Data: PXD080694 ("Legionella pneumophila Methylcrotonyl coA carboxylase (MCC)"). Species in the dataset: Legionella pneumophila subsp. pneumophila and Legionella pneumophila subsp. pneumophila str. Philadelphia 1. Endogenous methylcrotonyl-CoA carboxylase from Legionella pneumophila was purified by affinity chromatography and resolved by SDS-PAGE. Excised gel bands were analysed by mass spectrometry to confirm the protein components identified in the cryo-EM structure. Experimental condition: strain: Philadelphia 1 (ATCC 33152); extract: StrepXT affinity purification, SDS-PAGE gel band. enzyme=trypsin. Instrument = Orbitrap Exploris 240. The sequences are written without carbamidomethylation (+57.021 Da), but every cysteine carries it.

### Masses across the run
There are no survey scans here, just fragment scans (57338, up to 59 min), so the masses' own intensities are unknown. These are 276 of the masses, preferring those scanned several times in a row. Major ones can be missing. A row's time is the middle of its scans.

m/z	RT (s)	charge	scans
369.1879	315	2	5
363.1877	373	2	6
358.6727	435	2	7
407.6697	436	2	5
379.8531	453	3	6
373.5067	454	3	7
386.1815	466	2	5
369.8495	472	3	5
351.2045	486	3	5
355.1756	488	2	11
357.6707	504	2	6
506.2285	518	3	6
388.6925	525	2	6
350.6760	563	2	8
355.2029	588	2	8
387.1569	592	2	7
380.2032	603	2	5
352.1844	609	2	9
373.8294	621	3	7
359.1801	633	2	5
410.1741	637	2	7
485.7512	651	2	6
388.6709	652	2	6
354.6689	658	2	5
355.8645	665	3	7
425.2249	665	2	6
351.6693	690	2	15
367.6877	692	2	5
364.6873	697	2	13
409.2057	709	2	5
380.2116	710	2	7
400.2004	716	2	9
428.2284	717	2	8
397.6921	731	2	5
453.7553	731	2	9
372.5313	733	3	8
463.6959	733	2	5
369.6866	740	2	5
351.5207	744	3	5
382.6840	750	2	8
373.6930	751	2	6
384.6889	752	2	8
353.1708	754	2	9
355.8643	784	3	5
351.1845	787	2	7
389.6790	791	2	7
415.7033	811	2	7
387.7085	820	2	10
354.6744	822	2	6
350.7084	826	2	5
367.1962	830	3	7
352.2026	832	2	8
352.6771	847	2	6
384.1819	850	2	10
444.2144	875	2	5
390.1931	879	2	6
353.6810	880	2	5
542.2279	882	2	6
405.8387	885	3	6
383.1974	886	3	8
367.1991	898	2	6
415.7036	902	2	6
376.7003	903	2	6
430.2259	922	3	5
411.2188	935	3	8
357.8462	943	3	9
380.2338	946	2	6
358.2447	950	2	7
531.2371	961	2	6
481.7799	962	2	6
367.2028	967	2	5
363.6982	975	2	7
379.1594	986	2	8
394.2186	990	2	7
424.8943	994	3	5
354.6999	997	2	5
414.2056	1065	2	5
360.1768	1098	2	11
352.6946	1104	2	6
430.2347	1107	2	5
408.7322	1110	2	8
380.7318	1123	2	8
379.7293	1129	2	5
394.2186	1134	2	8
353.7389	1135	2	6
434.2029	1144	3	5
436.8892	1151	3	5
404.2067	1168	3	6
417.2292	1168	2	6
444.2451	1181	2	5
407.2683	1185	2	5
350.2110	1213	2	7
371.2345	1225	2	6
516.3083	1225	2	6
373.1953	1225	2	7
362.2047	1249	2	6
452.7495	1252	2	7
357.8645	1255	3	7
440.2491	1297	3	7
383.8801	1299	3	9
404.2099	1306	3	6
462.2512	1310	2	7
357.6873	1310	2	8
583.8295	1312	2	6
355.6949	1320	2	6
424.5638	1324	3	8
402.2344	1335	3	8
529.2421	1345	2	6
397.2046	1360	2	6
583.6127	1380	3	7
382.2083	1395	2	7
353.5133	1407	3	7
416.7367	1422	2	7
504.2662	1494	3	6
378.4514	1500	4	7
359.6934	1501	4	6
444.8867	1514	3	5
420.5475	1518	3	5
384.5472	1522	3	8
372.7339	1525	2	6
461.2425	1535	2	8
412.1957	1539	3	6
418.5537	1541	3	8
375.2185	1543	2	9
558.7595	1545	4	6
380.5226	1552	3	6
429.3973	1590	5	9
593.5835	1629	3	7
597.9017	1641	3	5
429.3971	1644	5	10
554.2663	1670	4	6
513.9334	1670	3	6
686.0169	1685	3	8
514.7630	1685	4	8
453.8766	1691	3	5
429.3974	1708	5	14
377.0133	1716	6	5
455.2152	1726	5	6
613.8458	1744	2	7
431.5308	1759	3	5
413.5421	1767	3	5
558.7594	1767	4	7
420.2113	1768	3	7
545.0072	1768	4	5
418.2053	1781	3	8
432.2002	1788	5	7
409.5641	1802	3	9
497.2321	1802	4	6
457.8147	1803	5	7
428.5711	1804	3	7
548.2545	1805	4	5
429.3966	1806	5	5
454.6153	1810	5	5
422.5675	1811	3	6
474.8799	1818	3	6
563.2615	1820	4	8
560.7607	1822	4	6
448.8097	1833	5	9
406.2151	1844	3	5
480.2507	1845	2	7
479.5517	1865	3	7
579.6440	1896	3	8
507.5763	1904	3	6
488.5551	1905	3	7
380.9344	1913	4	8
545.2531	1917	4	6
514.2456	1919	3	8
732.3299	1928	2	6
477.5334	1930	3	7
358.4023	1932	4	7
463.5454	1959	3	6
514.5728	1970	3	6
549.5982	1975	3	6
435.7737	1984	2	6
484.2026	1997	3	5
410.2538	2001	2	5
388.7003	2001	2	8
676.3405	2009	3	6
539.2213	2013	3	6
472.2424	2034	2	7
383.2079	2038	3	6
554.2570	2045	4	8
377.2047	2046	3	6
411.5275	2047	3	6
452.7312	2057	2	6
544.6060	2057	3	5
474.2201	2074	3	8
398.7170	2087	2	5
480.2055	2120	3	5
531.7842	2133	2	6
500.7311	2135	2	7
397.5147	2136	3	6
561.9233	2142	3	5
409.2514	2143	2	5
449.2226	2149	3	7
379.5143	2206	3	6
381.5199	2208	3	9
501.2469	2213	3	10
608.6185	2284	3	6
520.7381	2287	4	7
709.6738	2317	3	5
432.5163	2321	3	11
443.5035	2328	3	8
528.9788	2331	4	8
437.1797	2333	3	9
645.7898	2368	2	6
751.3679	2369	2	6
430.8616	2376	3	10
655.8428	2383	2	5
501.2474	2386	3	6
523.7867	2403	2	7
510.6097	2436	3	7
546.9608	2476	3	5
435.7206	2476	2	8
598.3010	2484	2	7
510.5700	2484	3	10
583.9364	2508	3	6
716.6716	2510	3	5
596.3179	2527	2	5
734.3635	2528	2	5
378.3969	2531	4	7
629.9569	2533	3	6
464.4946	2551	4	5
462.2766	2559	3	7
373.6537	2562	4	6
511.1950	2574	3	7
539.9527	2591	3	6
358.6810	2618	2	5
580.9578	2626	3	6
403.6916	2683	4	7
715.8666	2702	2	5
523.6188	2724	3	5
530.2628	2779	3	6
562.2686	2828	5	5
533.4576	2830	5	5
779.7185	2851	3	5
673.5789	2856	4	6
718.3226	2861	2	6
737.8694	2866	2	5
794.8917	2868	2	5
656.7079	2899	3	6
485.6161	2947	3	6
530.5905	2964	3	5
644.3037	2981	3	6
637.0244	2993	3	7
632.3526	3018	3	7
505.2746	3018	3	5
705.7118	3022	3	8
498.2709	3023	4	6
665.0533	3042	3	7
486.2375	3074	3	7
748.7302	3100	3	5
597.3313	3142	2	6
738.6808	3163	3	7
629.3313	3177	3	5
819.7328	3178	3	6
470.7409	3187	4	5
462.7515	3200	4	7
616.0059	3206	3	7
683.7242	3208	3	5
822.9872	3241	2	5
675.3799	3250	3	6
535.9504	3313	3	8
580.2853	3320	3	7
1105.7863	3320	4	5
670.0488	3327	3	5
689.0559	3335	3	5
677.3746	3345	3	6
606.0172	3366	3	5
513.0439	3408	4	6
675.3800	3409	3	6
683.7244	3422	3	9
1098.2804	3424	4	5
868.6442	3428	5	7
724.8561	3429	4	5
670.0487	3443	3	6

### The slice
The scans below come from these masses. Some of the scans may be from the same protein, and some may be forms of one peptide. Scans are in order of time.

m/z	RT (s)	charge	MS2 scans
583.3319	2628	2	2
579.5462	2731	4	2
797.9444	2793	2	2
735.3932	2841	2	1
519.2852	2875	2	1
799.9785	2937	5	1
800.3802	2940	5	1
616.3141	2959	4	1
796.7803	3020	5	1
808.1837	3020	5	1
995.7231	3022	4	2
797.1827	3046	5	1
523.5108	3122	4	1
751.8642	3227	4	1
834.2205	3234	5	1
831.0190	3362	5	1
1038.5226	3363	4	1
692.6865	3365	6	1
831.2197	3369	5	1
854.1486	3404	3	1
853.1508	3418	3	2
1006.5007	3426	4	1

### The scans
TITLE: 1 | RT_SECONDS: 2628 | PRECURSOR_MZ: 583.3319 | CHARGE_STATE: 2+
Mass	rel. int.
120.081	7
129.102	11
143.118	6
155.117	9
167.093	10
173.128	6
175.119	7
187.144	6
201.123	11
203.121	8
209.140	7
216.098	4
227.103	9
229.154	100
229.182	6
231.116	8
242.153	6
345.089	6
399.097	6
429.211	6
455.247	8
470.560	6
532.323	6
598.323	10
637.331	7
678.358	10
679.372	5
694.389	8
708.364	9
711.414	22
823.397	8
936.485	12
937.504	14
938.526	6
Fragment assignments:
227.103	int PE
229.154	y2
455.247	y4
598.323	b5
694.389	b6-NH3
711.414	b6
937.504	b8
Candidate sequences:
* KNNQLIPEPL, likely, 65%

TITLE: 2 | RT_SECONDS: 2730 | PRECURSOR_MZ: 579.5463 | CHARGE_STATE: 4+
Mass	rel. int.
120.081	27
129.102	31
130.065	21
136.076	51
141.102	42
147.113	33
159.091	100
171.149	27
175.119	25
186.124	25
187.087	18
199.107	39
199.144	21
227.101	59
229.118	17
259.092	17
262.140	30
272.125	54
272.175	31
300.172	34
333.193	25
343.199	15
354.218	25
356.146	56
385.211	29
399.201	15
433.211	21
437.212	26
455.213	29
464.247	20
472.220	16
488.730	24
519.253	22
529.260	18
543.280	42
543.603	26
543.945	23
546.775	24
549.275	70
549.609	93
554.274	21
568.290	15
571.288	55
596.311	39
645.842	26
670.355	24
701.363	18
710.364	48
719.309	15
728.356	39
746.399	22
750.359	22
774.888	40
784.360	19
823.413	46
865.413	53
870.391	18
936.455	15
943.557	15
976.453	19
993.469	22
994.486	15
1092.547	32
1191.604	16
Fragment assignments:
129.102	y1-H2O
147.113	y1
159.091	imm W
171.149	int VV-CO
199.107	int PE-CO
199.144	int VV
227.101	int PE
229.118	int EV
259.092	int EE
262.140	y2
272.125	int VDG
272.175	a2
300.172	b2
356.146	int PEE
399.201	y3
433.211	y7++
455.213	int VPEE
488.730	y8-NH3++
546.775	y9++
549.275	y14+++
549.609	y14+++ M+1
571.288	b5
596.311	y10++
645.842	y11++
670.355	b6
701.363	y12-H2O++
710.364	y12++
728.356	y6
774.888	y13++
823.413	y14++
865.413	y7
976.453	y8-NH3
993.469	y8
1092.547	y9
1191.604	y10
Candidate sequences:
* LWVDGVPEEVVVQHSELHDK, near certain, 99%

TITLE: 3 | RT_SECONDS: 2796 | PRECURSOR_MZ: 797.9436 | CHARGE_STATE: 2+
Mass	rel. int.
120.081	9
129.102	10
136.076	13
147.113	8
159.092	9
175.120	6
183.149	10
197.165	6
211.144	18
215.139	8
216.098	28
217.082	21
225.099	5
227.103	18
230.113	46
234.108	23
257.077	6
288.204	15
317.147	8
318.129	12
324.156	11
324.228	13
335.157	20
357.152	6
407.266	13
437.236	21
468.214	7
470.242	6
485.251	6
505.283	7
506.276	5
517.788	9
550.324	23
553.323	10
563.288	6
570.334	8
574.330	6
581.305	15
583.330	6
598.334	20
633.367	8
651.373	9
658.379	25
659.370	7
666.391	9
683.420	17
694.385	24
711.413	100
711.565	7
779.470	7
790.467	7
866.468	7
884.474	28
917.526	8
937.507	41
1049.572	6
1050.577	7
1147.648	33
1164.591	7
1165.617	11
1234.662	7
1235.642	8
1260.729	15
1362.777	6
Fragment assignments:
183.149	int IP-CO
211.144	int IP
215.139	int LT
216.098	y2-H2O
217.082	y2-NH3
227.103	int PE
230.113	int TQ
234.108	y2
317.147	y3-H2O
318.129	y3-NH3
324.156	int PEP
324.228	int LIP
335.157	y3
357.152	int NNQ
468.214	b4-NH3
485.251	b4
517.788	b9++
550.324	int PEPLL
570.334	a5
574.330	b10++
581.305	b5-NH3
598.334	b5
651.373	int PEPLLT
658.379	y6
683.420	a6
694.385	b6-NH3
711.413	b6
790.467	b7-H2O
866.468	y8-H2O
884.474	y8
937.507	b8
1147.648	b10
1260.729	b11
Candidate sequences:
* KNNQLIPEPLLTQS, near certain, 99%

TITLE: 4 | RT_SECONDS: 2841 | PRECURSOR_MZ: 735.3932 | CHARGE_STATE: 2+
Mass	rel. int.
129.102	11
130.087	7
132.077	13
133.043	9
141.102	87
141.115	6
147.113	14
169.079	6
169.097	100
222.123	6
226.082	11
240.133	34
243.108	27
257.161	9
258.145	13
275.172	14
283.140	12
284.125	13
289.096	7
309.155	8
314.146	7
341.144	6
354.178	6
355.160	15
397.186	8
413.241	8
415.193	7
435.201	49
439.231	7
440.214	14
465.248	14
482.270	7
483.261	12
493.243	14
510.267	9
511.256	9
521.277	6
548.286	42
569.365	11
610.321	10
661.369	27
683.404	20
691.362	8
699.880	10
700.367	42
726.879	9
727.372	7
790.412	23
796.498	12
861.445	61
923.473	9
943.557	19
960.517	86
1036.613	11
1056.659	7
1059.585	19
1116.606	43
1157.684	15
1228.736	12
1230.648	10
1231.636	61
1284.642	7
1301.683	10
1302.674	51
Fragment assignments:
129.102	y1-H2O
130.087	y1-NH3
133.043	imm C(cam)
141.102	a2
147.113	y1
169.097	b2
222.123	b3-H2O
240.133	b3
243.108	int ANG
257.161	y2-H2O
258.145	y2-NH3
275.172	y2
283.140	int PAN
289.096	int CQ
354.178	b4
413.241	int VAEI
435.201	y3
439.231	int PANGV
482.270	a6
493.243	b6-NH3
510.267	b6
548.286	y4
661.369	y5
691.362	y13-NH3++
699.880	y13++
726.879	prec-NH3++
790.412	y6
861.445	y7
960.517	y8
1059.585	y9
1116.606	y10
1230.648	y11
1301.683	y12
Candidate sequences:
* APANGVVAEILCQK, near certain, 99%

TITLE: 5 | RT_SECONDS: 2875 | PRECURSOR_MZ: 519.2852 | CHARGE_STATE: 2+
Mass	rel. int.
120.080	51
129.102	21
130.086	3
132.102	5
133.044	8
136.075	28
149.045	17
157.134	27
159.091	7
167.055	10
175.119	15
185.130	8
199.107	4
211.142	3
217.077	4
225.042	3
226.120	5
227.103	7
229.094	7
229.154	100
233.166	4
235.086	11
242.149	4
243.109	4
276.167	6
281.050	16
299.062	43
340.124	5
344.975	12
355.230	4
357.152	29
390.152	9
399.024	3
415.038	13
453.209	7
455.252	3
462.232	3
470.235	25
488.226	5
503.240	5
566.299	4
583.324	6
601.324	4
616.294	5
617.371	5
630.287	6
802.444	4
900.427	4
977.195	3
Fragment assignments:
132.102	y1
229.094	b2
229.154	y2
340.124	b3-NH3
357.152	b3
453.209	b4-NH3
455.252	y4
470.235	b4
566.299	b5-NH3
583.324	b5
Candidate sequences:
* NNQLIPEPL, near certain, 99%

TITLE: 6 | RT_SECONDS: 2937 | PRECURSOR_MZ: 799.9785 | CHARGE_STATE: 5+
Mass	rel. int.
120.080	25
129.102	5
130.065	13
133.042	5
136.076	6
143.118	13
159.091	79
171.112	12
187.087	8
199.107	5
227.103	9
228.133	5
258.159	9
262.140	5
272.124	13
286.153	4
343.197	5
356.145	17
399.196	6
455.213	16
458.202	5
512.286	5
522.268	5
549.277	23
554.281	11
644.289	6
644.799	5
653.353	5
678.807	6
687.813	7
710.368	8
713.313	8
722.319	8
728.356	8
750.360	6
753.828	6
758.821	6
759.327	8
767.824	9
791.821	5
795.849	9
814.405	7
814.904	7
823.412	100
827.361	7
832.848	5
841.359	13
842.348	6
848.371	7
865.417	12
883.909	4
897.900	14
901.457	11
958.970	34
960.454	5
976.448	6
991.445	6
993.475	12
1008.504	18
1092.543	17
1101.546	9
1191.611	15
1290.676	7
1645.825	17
Relative to scan 2, this peptide measures about 1680.70 Da heavier. The peaks in common include that scan's y6, y7, y8, y9, y10, y12++, y14++ and y14+++.
Fragment assignments:
120.080	imm F
129.102	y1-H2O
133.042	imm C(cam)
136.076	imm Y
143.118	a2
159.091	imm W
171.112	b2
199.107	int PE-CO
227.103	int PE
228.133	b3
258.159	int WV-CO
262.140	y2
272.124	int VDG
286.153	int WV
356.145	int PEE
399.196	y3
455.213	int VPEE
458.202	int WVDG
512.286	y4
549.277	y14+++
554.281	int PEEVV
644.289	b12++
653.353	int PEEVVV
678.807	b13-H2O++
687.813	b13++
710.368	y12++
728.356	y6
758.821	b14-H2O++
759.327	b14-H2O++ M+1
767.824	b14++
814.405	y14-H2O++
814.904	y14-NH3++
823.412	y14++
832.848	b15-NH3++
841.359	b15++
865.417	y7
897.900	b16++
901.457	y16++
958.970	y17++
976.448	y8-NH3
993.475	y8
1008.504	y18++
1092.543	y9
1101.546	y19++
1191.611	y10
1290.676	y11
1645.825	y14
Candidate sequences:
* VAGYGM[Oxidation]IEHGQQSCFLWVDGVPEEVVVQHSELHDK, near certain, 98%

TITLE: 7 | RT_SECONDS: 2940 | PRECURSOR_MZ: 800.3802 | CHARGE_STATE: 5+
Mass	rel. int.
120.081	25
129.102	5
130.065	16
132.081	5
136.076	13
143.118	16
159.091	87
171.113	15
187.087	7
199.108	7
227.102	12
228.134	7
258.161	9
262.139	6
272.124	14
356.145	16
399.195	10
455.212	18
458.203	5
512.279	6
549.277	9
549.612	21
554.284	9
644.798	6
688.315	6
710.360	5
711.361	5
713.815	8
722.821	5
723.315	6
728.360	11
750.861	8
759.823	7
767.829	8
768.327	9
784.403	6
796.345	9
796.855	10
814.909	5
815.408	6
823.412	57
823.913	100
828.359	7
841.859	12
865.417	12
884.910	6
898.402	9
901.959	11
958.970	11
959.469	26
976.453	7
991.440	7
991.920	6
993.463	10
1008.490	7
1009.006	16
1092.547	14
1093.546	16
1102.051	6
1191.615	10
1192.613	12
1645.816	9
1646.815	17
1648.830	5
Fragment assignments:
120.081	imm F
129.102	y1-H2O
136.076	imm Y
143.118	a2
159.091	imm W
171.113	b2
199.108	int PE-CO
227.102	int PE
228.134	b3
262.139	y2
272.124	int VDG
356.145	int PEE
399.195	y3
455.212	int VPEE
458.203	int WVDG
512.279	y4
549.277	y14+++
549.612	y14+++ M+1
554.284	int PEEVV
710.360	y12++
728.360	y6
767.829	b14++
768.327	b14++ M+1
814.909	y14-NH3++
815.408	y14-NH3++ M+1
823.412	y14++
823.913	y14++ M+1
865.417	y7
958.970	y17++
959.469	y17++ M+1
976.453	y8-NH3
993.463	y8
1008.490	y18++
1092.547	y9
1093.546	y9 M+1
1191.615	y10
1192.613	y10 M+1
1645.816	y14
1646.815	y14 M+1
Candidate sequences:
* VAGYGM[Oxidation]IEHGQQSCFLWVDGVPEEVVVQHSELHDK isolated at M+2, toss-up, 55%
* VAGYGMIEHGQQSCFLW[Oxidation]VDGVPEEVVVQHSELHDK isolated at M+2, long shot, 25%
Too few site-determining ions to place the modification firmly.

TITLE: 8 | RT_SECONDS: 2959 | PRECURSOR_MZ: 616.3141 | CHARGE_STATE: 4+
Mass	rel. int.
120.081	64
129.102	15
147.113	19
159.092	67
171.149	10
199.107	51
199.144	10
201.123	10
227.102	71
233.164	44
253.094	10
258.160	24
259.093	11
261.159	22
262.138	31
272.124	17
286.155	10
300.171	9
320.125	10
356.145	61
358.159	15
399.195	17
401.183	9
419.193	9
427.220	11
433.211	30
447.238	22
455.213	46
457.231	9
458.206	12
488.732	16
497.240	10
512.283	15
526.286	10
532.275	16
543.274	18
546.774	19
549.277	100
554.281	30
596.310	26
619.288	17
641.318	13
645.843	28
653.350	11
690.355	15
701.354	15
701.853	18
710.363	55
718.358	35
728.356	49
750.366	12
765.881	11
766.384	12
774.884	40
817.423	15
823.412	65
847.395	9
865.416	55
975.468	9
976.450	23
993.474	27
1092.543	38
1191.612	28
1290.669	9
Compared with scan 2, this peptide measures about 147.07 Da heavier. Recurring here: that scan's y9++, y10, y10++, y11++, y12++, y13++, y14++ and y14+++. Shifted by that mass: that scan's b2 to 447.238 (b3 here), b5 to 718.358 (b6 here), b6 to 817.423 (b7 here).
Fragment assignments:
120.081	imm F
129.102	y1-H2O
147.113	y1
159.092	imm W
171.149	int VV-CO
199.107	int PE-CO
199.144	int VV
227.102	int PE
233.164	a2
253.094	int HD
258.160	int WV-CO
259.093	int EE
261.159	b2
262.138	y2
272.124	int VDG
286.155	int WV
300.171	int LW
356.145	int PEE
358.159	int EEV
399.195	y3
401.183	int WVD
433.211	y7++
447.238	b3
455.213	int VPEE
457.231	int EEVV
458.206	int WVDG
488.732	y8-NH3++
497.240	y8++
512.283	y4
546.774	y9++
549.277	y14+++
554.281	int PEEVV
596.310	y10++
641.318	y5
645.843	y11++
653.350	int PEEVVV
690.355	a6
701.354	y12-H2O++
701.853	y12-NH3++
710.363	y12++
718.358	b6
728.356	y6
765.881	y13-H2O++
766.384	y13-H2O++ M+1
774.884	y13++
817.423	b7
823.412	y14++
865.416	y7
975.468	y8-H2O
976.450	y8-NH3
993.474	y8
1092.543	y9
1191.612	y10
1290.669	y11
Candidate sequences:
* FLWVDGVPEEVVVQHSELHDK, near certain, 99%

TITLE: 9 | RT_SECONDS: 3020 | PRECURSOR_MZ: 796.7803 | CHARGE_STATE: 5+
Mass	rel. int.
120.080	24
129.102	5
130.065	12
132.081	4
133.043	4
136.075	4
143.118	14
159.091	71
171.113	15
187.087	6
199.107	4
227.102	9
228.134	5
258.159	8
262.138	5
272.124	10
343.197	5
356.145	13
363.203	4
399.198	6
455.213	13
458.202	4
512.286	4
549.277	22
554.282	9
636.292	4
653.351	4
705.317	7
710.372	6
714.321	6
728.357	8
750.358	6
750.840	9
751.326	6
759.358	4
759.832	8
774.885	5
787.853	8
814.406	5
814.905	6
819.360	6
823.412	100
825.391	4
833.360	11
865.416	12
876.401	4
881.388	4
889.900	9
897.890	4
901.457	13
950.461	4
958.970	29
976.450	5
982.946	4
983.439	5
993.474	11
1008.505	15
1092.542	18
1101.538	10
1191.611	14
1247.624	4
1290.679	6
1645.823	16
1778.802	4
Against scan 6, the neutral mass is about 15.99 Da lighter. Shared peaks include that scan's y11, y14, y14++, y14+++, y16++, y17++, y18++ and y19++. Moved by the same mass, divided by the ion's charge: that scan's b12++ to 636.292, b14++ to 759.832, b15++ to 833.360, b16++ to 889.900.
Fragment assignments:
120.080	imm F
129.102	y1-H2O
133.043	imm C(cam)
136.075	imm Y
143.118	a2
159.091	imm W
171.113	b2
199.107	int PE-CO
227.102	int PE
228.134	b3
262.138	y2
272.124	int VDG
356.145	int PEE
399.198	y3
455.213	int VPEE
458.202	int WVDG
512.286	y4
549.277	y14+++
554.282	int PEEVV
636.292	b12++
653.351	int PEEVVV
728.357	y6
759.832	b14++
774.885	y13++
814.406	y14-H2O++
814.905	y14-NH3++
823.412	y14++
833.360	b15++
865.416	y7
881.388	b16-NH3++
889.900	b16++
901.457	y16++
950.461	y17-NH3++
958.970	y17++
976.450	y8-NH3
982.946	b17++
983.439	b17++ M+1
993.474	y8
1008.505	y18++
1092.542	y9
1101.538	y19++
1191.611	y10
1290.679	y11
1645.823	y14
1778.802	b16
Candidate sequences:
* VAGYGMIEHGQQSCFLWVDGVPEEVVVQHSELHDK, near certain, 99%

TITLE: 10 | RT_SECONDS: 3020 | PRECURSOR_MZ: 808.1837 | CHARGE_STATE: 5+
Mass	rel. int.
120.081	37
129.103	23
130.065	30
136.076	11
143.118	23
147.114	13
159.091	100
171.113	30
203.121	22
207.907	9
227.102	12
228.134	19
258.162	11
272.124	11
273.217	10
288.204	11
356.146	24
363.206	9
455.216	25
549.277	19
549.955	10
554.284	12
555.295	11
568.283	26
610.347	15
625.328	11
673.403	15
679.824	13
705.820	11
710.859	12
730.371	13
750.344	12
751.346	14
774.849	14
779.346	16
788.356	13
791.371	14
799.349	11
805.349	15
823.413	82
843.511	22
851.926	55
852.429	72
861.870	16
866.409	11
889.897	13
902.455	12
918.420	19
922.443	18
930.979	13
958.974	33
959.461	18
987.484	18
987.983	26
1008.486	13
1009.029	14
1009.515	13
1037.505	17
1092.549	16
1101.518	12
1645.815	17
Fragment assignments: none made
Candidate sequences: unidentified

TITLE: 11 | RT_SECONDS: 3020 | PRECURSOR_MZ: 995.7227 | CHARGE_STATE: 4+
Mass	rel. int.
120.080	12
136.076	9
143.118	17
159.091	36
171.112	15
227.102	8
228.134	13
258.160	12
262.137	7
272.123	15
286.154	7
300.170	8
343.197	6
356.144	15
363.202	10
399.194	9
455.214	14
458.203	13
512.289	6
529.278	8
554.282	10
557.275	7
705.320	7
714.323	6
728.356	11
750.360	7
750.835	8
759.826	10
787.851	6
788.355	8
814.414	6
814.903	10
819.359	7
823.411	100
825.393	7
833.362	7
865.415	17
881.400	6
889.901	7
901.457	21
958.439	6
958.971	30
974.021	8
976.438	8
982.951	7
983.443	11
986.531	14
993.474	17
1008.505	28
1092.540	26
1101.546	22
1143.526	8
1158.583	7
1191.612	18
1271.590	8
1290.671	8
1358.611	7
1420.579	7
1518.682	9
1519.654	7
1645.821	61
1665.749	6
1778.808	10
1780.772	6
The same neutral mass as scan 9, in a different charge state and at about the same time. Recurring here: scan 9's y10, y11, y14, y14++, y16++, y17++, y18++ and y19++.
Fragment assignments:
120.080	imm F
136.076	imm Y
143.118	a2
159.091	imm W
171.112	b2
227.102	int PE
228.134	b3
258.160	int WV-CO
262.137	y2
272.123	int VDG
286.154	int WV
300.170	int LW
356.144	int PEE
399.194	y3
455.214	int VPEE
458.203	int WVDG
512.289	y4
554.282	int PEEVV
728.356	y6
759.826	b14++
814.414	y14-H2O++
814.903	y14-NH3++
823.411	y14++
833.362	b15++
865.415	y7
881.400	b16-NH3++
889.901	b16++
901.457	y16++
958.439	b9
958.971	y17++
976.438	y8-NH3
982.951	b17++
993.474	y8
1008.505	y18++
1092.540	y9
1101.546	y19++
1143.526	b11
1191.612	y10
1271.590	b12
1290.671	y11
1358.611	b13
1645.821	y14
1778.808	b16
Candidate sequences:
* VAGYGMIEHGQQSCFLWVDGVPEEVVVQHSELHDK, near certain, 99%

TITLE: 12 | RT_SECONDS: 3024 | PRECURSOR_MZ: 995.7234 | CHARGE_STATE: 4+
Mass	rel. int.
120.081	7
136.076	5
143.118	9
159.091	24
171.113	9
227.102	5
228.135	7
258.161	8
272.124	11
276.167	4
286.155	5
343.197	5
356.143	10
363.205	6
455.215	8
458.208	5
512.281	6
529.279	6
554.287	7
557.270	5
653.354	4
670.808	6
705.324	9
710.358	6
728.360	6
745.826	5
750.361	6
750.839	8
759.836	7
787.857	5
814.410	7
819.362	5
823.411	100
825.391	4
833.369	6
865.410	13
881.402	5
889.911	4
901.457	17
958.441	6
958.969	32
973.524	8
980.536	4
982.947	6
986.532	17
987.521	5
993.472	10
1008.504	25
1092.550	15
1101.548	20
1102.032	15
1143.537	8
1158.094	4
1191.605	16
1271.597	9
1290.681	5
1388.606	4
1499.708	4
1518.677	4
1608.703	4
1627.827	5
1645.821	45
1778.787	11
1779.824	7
The same neutral mass as scan 9, in a different charge state and at about the same time. Recurring here: scan 9's y10, y11, y14, y14++, y16++, y17++, y18++ and y19++.
Fragment assignments:
120.081	imm F
136.076	imm Y
143.118	a2
159.091	imm W
171.113	b2
227.102	int PE
228.135	b3
258.161	int WV-CO
272.124	int VDG
286.155	int WV
356.143	int PEE
455.215	int VPEE
458.208	int WVDG
512.281	y4
554.287	int PEEVV
653.354	int PEEVVV
670.808	b13-H2O++
710.358	y12++
728.360	y6
759.836	b14++
814.410	y14-H2O++
823.411	y14++
833.369	b15++
865.410	y7
881.402	b16-NH3++
889.911	b16++
901.457	y16++
958.441	b9
958.969	y17++
982.947	b17++
993.472	y8
1008.504	y18++
1092.550	y9
1101.548	y19++
1143.537	b11
1158.094	y20++
1191.605	y10
1271.597	b12
1290.681	y11
1518.677	b14
1627.827	y14-H2O
1645.821	y14
1778.787	b16
Candidate sequences:
* VAGYGMIEHGQQSCFLWVDGVPEEVVVQHSELHDK, near certain, 99%

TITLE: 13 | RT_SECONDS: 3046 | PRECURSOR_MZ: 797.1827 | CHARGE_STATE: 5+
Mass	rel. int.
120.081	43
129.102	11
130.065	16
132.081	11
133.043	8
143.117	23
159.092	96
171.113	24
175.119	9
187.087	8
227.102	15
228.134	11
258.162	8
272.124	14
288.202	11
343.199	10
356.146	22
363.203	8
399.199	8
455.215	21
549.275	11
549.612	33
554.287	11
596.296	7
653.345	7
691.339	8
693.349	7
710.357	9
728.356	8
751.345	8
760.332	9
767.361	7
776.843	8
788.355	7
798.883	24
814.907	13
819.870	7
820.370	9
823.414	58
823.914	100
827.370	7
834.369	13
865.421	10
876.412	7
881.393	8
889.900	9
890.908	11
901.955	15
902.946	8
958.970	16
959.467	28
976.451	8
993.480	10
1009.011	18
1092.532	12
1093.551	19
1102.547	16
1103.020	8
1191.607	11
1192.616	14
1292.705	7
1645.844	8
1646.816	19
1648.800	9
Fragment assignments:
120.081	imm F
129.102	y1-H2O
133.043	imm C(cam)
143.117	a2
159.092	imm W
171.113	b2
228.134	b3
272.124	int VDG
356.146	int PEE
399.199	y3
455.215	int VPEE
549.275	y14+++
549.612	y14+++ M+1
653.345	int PEEVVV
710.357	y12++
728.356	y6
814.907	y14-NH3++
823.414	y14++
823.914	y14++ M+1
865.421	y7
881.393	b16-NH3++
889.900	b16++
958.970	y17++
959.467	y17++ M+1
976.451	y8-NH3
993.480	y8
1092.532	y9
1191.607	y10
1192.616	y10 M+1
1645.844	y14
Candidate sequences:
* VAGYGMIEHGQQSCFLWVDGVPEEVVVQHSELHDK isolated at M+2, very likely, 90%

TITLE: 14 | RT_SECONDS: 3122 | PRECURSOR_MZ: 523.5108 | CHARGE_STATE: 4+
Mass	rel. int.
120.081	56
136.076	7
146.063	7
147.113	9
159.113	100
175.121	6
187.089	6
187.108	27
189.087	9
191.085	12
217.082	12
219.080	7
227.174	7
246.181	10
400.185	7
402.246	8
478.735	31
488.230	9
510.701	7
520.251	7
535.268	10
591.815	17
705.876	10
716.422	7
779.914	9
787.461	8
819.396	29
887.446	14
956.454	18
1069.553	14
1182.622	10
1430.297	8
Fragment assignments:
120.081	imm F
136.076	imm Y
147.113	y1
159.113	a2
187.108	b2
189.087	int SE-CO
191.085	int MS-CO
217.082	int SE
219.080	int MS
227.174	int II
246.181	y2
478.735	y8++
535.268	y9++
591.815	y10++
705.876	y12++
819.396	y7
887.446	y15++
956.454	y8
1069.553	y9
1182.622	y10
Candidate sequences:
* SVMSEFDIILHGESYHVK, near certain, 99%

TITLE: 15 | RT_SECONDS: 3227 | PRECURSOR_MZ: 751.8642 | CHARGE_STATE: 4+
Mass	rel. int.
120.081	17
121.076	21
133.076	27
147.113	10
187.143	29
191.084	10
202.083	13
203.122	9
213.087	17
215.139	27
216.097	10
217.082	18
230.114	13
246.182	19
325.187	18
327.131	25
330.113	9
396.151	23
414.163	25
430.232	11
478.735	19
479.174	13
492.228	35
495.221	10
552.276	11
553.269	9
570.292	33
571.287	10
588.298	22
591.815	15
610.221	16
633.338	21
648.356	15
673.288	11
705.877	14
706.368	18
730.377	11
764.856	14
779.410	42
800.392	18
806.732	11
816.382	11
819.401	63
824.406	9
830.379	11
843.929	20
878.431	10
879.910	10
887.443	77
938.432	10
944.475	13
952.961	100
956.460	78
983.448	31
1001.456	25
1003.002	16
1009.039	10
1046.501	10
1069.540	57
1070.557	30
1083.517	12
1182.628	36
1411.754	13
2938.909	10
Compared with scan 14, this peptide measures about 913.41 Da heavier. Shared peaks include scan 14's y7, y8, y8++, y9, y10, y10++, y12++ and y15++.
Fragment assignments:
120.081	imm F
147.113	y1
187.143	a2
202.083	int NS
213.087	int PD
215.139	b2
216.097	int QS
217.082	int SE
230.114	int TQ
246.182	y2
325.187	b3-H2O
327.131	int PDN
414.163	int PDNS
430.232	b4
478.735	y8++
479.174	int SEFD
570.292	b6-H2O
588.298	b6
591.815	y10++
633.338	y5
648.356	y11++
705.877	y12++
779.410	y13++
819.401	y7
843.929	y14++
878.431	y15-H2O++
887.443	y15++
952.961	y16++
956.460	y8
983.448	b10-H2O
1001.456	b10
1069.540	y9
1182.628	y10
Candidate sequences:
* LTQSSAPDNSVMSEFDIILHGESYHVK, near certain, 99%

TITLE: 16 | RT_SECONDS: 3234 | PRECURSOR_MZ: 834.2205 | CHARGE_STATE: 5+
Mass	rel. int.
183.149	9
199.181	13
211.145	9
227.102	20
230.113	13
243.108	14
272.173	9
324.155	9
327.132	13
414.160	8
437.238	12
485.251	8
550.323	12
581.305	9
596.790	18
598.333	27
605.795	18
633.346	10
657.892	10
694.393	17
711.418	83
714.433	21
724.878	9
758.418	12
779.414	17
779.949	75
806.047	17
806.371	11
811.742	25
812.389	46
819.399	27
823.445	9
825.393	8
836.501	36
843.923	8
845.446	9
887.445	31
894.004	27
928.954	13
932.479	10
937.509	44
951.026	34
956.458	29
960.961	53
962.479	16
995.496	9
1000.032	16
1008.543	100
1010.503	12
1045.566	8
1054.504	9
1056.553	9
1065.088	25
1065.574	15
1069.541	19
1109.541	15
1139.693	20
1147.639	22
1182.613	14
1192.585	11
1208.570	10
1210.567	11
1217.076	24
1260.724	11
Against scan 15, this peptide measures about 1162.64 Da heavier. The peaks in common include scan 15's y5, y7, y8, y9, y10, y13++, y14++ and y15++.
Fragment assignments:
324.155	int PEP
327.132	int PDN
414.160	int PDNS
437.238	int IPEP
485.251	b4
550.323	int PEPLL
581.305	b5-NH3
598.333	b5
633.346	y5
694.393	b6-NH3
711.418	b6
779.414	y13++
819.399	y7
823.445	b15-H2O++
843.923	y14++
887.445	y15++
937.509	b8
956.458	y8
960.961	y16++
1010.503	y17++
1069.541	y9
1147.639	b10
1182.613	y10
1208.570	y21-NH3++
1217.076	y21++
1260.724	b11
Candidate sequences:
* KNNQLIPEPLLTQSSAPDNSVM[Oxidation]SEFDIILHGESYHVK, very likely, 90%

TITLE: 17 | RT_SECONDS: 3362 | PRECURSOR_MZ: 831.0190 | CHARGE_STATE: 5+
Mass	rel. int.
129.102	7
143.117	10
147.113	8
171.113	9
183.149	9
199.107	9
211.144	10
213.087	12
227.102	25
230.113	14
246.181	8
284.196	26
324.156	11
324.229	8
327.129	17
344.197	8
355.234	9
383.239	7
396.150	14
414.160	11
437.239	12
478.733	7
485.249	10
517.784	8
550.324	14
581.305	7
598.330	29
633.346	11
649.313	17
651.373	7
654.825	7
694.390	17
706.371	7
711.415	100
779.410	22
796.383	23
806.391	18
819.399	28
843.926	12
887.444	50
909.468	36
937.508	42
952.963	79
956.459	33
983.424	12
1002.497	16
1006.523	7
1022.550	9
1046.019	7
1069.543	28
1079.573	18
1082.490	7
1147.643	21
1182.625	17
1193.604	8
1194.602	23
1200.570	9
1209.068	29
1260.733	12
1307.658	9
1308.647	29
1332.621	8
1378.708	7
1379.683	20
Compared with scan 16, this peptide measures about 16.01 Da lighter. Shared peaks include that scan's b11, y7, y8, y9, y10, y13++, y14++ and y15++. Shifted by that mass, divided by the ion's charge: that scan's y16++ to 952.963, y17++ to 1002.497, y21++ to 1209.068.
Fragment assignments:
129.102	y1-H2O
147.113	y1
183.149	int IP-CO
199.107	int PE-CO
211.144	int IP
213.087	int PD
227.102	int PE
230.113	int TQ
246.181	y2
324.156	int PEP
324.229	int LIP
327.129	int PDN
355.234	int QLI
383.239	y3
414.160	int PDNS
437.239	int IPEP
478.733	y8++
485.249	b4
517.784	b9++
550.324	int PEPLL
581.305	b5-NH3
598.330	b5
651.373	int PEPLLT
694.390	b6-NH3
711.415	b6
779.410	y13++
806.391	y21+++
819.399	y7
843.926	y14++
887.444	y15++
937.508	b8
952.963	y16++
956.459	y8
1002.497	y17++
1046.019	y18++
1069.543	y9
1147.643	b10
1182.625	y10
1200.570	y21-NH3++
1209.068	y21++
1260.733	b11
Candidate sequences:
* KNNQLIPEPLLTQSSAPDNSVMSEFDIILHGESYHVK, near certain, 99%

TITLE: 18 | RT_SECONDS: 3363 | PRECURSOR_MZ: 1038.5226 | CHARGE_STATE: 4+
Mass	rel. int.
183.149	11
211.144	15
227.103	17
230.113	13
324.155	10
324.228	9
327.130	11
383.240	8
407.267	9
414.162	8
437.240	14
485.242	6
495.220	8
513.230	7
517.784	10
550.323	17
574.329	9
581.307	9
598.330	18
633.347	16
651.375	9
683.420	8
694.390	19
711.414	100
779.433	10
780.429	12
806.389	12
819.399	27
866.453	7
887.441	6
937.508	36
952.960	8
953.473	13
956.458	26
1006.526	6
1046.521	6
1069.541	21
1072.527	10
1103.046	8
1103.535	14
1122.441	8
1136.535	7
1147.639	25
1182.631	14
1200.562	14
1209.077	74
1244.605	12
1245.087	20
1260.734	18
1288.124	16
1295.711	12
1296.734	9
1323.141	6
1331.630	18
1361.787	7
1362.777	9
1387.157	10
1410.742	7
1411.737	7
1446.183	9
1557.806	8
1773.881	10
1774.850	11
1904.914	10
Same neutral mass as scan 17, in a different charge state and at about the same time. Recurring here: scan 17's y7, y8, y9, y10, y15++, y16++, y21++ and y21+++.
Fragment assignments:
183.149	int IP-CO
211.144	int IP
227.103	int PE
230.113	int TQ
324.155	int PEP
324.228	int LIP
327.130	int PDN
383.240	y3
414.162	int PDNS
437.240	int IPEP
485.242	b4
513.230	int PDNSV
517.784	b9++
550.323	int PEPLL
574.329	b10++
581.307	b5-NH3
598.330	b5
651.375	int PEPLLT
683.420	a6
694.390	b6-NH3
711.414	b6
780.429	b14-NH3++
806.389	y21+++
819.399	y7
887.441	y15++
937.508	b8
952.960	y16++
956.458	y8
1069.541	y9
1103.046	y19++
1147.639	b10
1182.631	y10
1200.562	y21-NH3++
1209.077	y21++
1244.605	y22++
1260.734	b11
1288.124	y23++
1295.711	y11
1331.630	y24++
1361.787	b12
1387.157	y25-NH3++
1410.742	y12
1411.737	y12 M+1
1446.183	y26++
1557.806	y13
1773.881	y15
1904.914	y16
Candidate sequences:
* KNNQLIPEPLLTQSSAPDNSVMSEFDIILHGESYHVK, near certain, 99%

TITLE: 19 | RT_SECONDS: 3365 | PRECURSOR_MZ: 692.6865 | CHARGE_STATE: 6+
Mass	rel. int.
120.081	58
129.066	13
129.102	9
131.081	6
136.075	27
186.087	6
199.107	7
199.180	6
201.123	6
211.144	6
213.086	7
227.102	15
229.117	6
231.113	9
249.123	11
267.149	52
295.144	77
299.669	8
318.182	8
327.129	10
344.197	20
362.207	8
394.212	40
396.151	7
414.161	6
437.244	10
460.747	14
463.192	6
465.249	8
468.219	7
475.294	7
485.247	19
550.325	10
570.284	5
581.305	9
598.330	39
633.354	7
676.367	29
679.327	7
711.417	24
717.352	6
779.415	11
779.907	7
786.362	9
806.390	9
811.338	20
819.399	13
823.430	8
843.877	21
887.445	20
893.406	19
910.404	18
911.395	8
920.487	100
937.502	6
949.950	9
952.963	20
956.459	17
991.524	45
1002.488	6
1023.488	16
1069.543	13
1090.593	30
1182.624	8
The same neutral mass as scan 18, at another charge and at about the same time. Shared peaks include that scan's b8, y7, y8, y9, y10, y15++, y16++ and y21+++.
Fragment assignments:
120.081	imm F
129.102	y1-H2O
136.075	imm Y
199.107	int PE-CO
201.123	int DI-CO
211.144	int IP
213.086	int PD
227.102	int PE
229.117	int DI
299.669	b5++
327.129	int PDN
414.161	int PDNS
460.747	b8-NH3++
468.219	b4-NH3
485.247	b4
550.325	int PEPLL
581.305	b5-NH3
598.330	b5
711.417	b6
806.390	y21+++
819.399	y7
887.445	y15++
920.487	b8-NH3
937.502	b8
952.963	y16++
956.459	y8
1002.488	y17++
1069.543	y9
1182.624	y10
Candidate sequences:
* KNNQLIPEPLLTQSSAPDNSVMSEFDIILHGESYHVK, very likely, 90%

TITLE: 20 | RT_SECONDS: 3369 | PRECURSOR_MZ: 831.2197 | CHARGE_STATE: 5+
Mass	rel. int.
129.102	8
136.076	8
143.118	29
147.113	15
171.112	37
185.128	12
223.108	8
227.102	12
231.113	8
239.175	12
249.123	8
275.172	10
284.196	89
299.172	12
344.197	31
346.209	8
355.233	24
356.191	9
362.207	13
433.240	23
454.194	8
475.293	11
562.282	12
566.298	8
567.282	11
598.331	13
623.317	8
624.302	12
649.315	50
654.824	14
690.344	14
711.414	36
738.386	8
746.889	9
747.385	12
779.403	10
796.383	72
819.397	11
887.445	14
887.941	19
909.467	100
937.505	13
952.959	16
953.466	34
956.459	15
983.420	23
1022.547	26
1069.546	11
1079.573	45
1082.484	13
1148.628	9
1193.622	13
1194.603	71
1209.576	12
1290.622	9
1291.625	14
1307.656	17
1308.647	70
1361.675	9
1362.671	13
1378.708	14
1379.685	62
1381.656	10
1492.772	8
Fragment assignments:
129.102	y1-H2O
136.076	imm Y
147.113	y1
598.331	b5
711.414	b6
779.403	y13++
819.397	y7
887.445	y15++
887.941	y15++ M+1
937.505	b8
952.959	y16++
953.466	y16++ M+1
956.459	y8
1069.546	y9
1362.671	b25-NH3++
Candidate sequences:
* KNNQLIPEPLLTQSSAPDNSVMSEFDIILHGESYHVK isolated at M+1, toss-up, 50%
* KNNQLIPEPLLTQSSAPDN[Deamidated]SVMSEFDIILHGESYHVK, long shot, 35%
Deamidation and a 13C precursor both add about 1 Da.

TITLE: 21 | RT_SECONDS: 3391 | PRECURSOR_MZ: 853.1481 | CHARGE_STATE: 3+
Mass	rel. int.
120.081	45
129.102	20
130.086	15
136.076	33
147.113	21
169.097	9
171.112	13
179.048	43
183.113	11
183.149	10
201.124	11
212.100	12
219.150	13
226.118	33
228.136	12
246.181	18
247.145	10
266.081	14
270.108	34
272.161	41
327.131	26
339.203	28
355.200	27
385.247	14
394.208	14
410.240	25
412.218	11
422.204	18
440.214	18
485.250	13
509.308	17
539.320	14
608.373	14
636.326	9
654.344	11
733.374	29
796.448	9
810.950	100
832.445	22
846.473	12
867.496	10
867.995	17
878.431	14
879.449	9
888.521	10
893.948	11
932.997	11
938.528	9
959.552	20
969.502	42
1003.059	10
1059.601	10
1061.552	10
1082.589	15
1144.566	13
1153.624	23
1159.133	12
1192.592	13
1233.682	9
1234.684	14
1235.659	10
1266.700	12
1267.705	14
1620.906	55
Fragment assignments:
129.102	y1-H2O
130.086	y1-NH3
147.113	y1
171.112	b2
246.181	y2
270.108	int PGD
272.161	int TVA
327.131	int GPGD
339.203	int AIPG
355.200	int IPGS
385.247	int ITVA
412.218	a5
422.204	b5-H2O
440.214	b5
485.250	y9++
539.320	int PGSIIA
636.326	b7-H2O
654.344	b7
733.374	y7
796.448	y24+++
810.950	y16++
832.445	y8
867.496	y17++
867.995	y17++ M+1
969.502	y9
1003.059	y20++
1059.601	y21++
1082.589	y10
1153.624	y11
1266.700	y12
1267.705	y12 M+1
1620.906	y16
Candidate sequences:
* IGPGDITVAIPGSIIAIHVSVGDEVK, near certain, 99%

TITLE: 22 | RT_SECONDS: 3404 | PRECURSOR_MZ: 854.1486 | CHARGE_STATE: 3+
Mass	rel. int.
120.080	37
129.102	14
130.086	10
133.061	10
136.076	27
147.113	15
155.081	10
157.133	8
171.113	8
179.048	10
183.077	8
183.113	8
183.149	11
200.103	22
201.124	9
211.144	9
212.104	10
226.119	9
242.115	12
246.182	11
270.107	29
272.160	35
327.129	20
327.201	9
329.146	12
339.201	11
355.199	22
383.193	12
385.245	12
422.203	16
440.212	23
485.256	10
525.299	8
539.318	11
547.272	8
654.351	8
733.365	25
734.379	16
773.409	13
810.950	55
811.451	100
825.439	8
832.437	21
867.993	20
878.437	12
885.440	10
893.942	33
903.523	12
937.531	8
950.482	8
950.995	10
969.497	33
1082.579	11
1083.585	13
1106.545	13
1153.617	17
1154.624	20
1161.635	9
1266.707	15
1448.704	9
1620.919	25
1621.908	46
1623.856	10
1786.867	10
Fragment assignments:
129.102	y1-H2O
130.086	y1-NH3
147.113	y1
171.113	b2
212.104	int GPG
242.115	int PGS
246.182	y2
270.107	int PGD
272.160	int TVA
327.129	int GPGD
339.201	int AIPG
355.199	int IPGS
383.193	int PGDI
385.245	int ITVA
422.203	b5-H2O
440.212	b5
485.256	y9++
539.318	int PGSIIA
547.272	y5
654.351	b7
733.365	y7
810.950	y16++
811.451	y16++ M+1
832.437	y8
937.531	b10
969.497	y9
1082.579	y10
1083.585	y10 M+1
1153.617	y11
1154.624	y11 M+1
1266.707	y12
1620.919	y16
Candidate sequences:
* IGPGDITVAIPGSIIAIHVSVGDEVK isolated at M+3, near certain, 99%

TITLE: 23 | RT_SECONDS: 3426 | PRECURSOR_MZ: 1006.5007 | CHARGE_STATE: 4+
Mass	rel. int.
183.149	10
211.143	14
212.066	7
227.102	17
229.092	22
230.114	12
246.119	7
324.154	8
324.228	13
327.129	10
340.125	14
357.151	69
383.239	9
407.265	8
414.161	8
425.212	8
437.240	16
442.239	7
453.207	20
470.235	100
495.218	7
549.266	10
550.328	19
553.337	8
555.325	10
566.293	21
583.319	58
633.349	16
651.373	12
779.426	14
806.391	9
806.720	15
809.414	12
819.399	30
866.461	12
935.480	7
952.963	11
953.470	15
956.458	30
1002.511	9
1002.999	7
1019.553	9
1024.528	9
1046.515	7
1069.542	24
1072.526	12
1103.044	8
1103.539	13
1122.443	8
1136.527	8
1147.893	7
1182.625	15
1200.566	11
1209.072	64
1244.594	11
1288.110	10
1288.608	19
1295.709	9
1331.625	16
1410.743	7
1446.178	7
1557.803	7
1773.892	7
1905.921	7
Relative to scan 17, this peptide measures about 128.08 Da lighter. Recurring here: that scan's y3, y7, y8, y9, y10, y16++, y21++ and y21+++. Shifted by that mass: scan 17's b5 to 470.235 (b4 here), b6 to 583.319 (b5 here), b8 to 809.414 (b7 here), b10 to 1019.553 (b9 here).
Fragment assignments:
183.149	int IP-CO
211.143	int IP
212.066	b2-NH3
227.102	int PE
229.092	b2
230.114	int TQ
324.154	int PEP
324.228	int LIP
327.129	int PDN
340.125	b3-NH3
357.151	b3
383.239	y3
414.161	int PDNS
437.240	int IPEP
442.239	a4
453.207	b4-NH3
470.235	b4
553.337	int PLLTQ
555.325	a5
566.293	b5-NH3
583.319	b5
651.373	int PEPLLT
806.391	y21+++
806.720	y21+++ M+1
809.414	b7
819.399	y7
952.963	y16++
953.470	y16++ M+1
956.458	y8
1019.553	b9
1069.542	y9
1103.044	y19++
1103.539	y19++ M+1
1182.625	y10
1200.566	y21-NH3++
1209.072	y21++
1244.594	y22++
1288.110	y23++
1288.608	y23++ M+1
1295.709	y11
1331.625	y24++
1410.743	y12
1446.178	y26++
1557.803	y13
1773.892	y15
Candidate sequences:
* NNQLIPEPLLTQSSAPDNSVMSEFDIILHGESYHVK, near certain, 99%

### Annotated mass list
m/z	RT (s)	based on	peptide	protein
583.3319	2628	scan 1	KNNQLIPEPL (uncertain)	Oxaloacetate decarboxylase alpha subunit (Q5ZYA6), if the peptide is right
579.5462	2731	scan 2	LWVDGVPEEVVVQHSELHDK	Oxaloacetate decarboxylase alpha subunit (Q5ZYA6)
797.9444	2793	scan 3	KNNQLIPEPLLTQS	Oxaloacetate decarboxylase alpha subunit (Q5ZYA6)
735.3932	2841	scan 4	APANGVVAEILCQK	Oxaloacetate decarboxylase alpha subunit (Q5ZYA6)
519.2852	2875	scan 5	NNQLIPEPL	Oxaloacetate decarboxylase alpha subunit (Q5ZYA6)
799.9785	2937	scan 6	VAGYGM[Oxidation]IEHGQQSCFLWVDGVPEEVVVQHSELHDK	Oxaloacetate decarboxylase alpha subunit (Q5ZYA6)
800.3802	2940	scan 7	VAGYGM[Oxidation]IEHGQQSCFLWVDGVPEEVVVQHSELHDK isolated at M+2 (uncertain)	Oxaloacetate decarboxylase alpha subunit (Q5ZYA6), if the peptide is right
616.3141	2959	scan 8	FLWVDGVPEEVVVQHSELHDK	Oxaloacetate decarboxylase alpha subunit (Q5ZYA6)
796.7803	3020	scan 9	VAGYGMIEHGQQSCFLWVDGVPEEVVVQHSELHDK	Oxaloacetate decarboxylase alpha subunit (Q5ZYA6)
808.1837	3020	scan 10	unlabelled	-
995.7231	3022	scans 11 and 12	VAGYGMIEHGQQSCFLWVDGVPEEVVVQHSELHDK	Oxaloacetate decarboxylase alpha subunit (Q5ZYA6)
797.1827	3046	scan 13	VAGYGMIEHGQQSCFLWVDGVPEEVVVQHSELHDK isolated at M+2	Oxaloacetate decarboxylase alpha subunit (Q5ZYA6)
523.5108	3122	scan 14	SVMSEFDIILHGESYHVK	Oxaloacetate decarboxylase alpha subunit (Q5ZYA6)
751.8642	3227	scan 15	LTQSSAPDNSVMSEFDIILHGESYHVK	Oxaloacetate decarboxylase alpha subunit (Q5ZYA6)
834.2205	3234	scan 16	KNNQLIPEPLLTQSSAPDNSVM[Oxidation]SEFDIILHGESYHVK	Oxaloacetate decarboxylase alpha subunit (Q5ZYA6)
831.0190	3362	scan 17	KNNQLIPEPLLTQSSAPDNSVMSEFDIILHGESYHVK	Oxaloacetate decarboxylase alpha subunit (Q5ZYA6)
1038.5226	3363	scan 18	KNNQLIPEPLLTQSSAPDNSVMSEFDIILHGESYHVK	Oxaloacetate decarboxylase alpha subunit (Q5ZYA6)
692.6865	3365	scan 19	KNNQLIPEPLLTQSSAPDNSVMSEFDIILHGESYHVK	Oxaloacetate decarboxylase alpha subunit (Q5ZYA6)
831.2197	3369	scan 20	KNNQLIPEPLLTQSSAPDNSVMSEFDIILHGESYHVK isolated at M+1 (uncertain)	Oxaloacetate decarboxylase alpha subunit (Q5ZYA6)
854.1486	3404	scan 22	IGPGDITVAIPGSIIAIHVSVGDEVK isolated at M+3	Oxaloacetate decarboxylase alpha subunit (Q5ZYA6)
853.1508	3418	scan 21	IGPGDITVAIPGSIIAIHVSVGDEVK	Oxaloacetate decarboxylase alpha subunit (Q5ZYA6)
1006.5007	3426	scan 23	NNQLIPEPLLTQSSAPDNSVMSEFDIILHGESYHVK	Oxaloacetate decarboxylase alpha subunit (Q5ZYA6)

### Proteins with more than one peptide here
- Scans 2, 3, 4, 5, 6, 8, 9, 11, 12, 13, 14, 15, 16, 17, 18, 19, 20, 21, 22 and 23: 11 peptides of Oxaloacetate decarboxylase alpha subunit (lpg0466, Q5ZYA6). These scans cover residues 448-519, 529-554 and 573-586 of its 602 residues. Scans 1 and 7 may belong here too.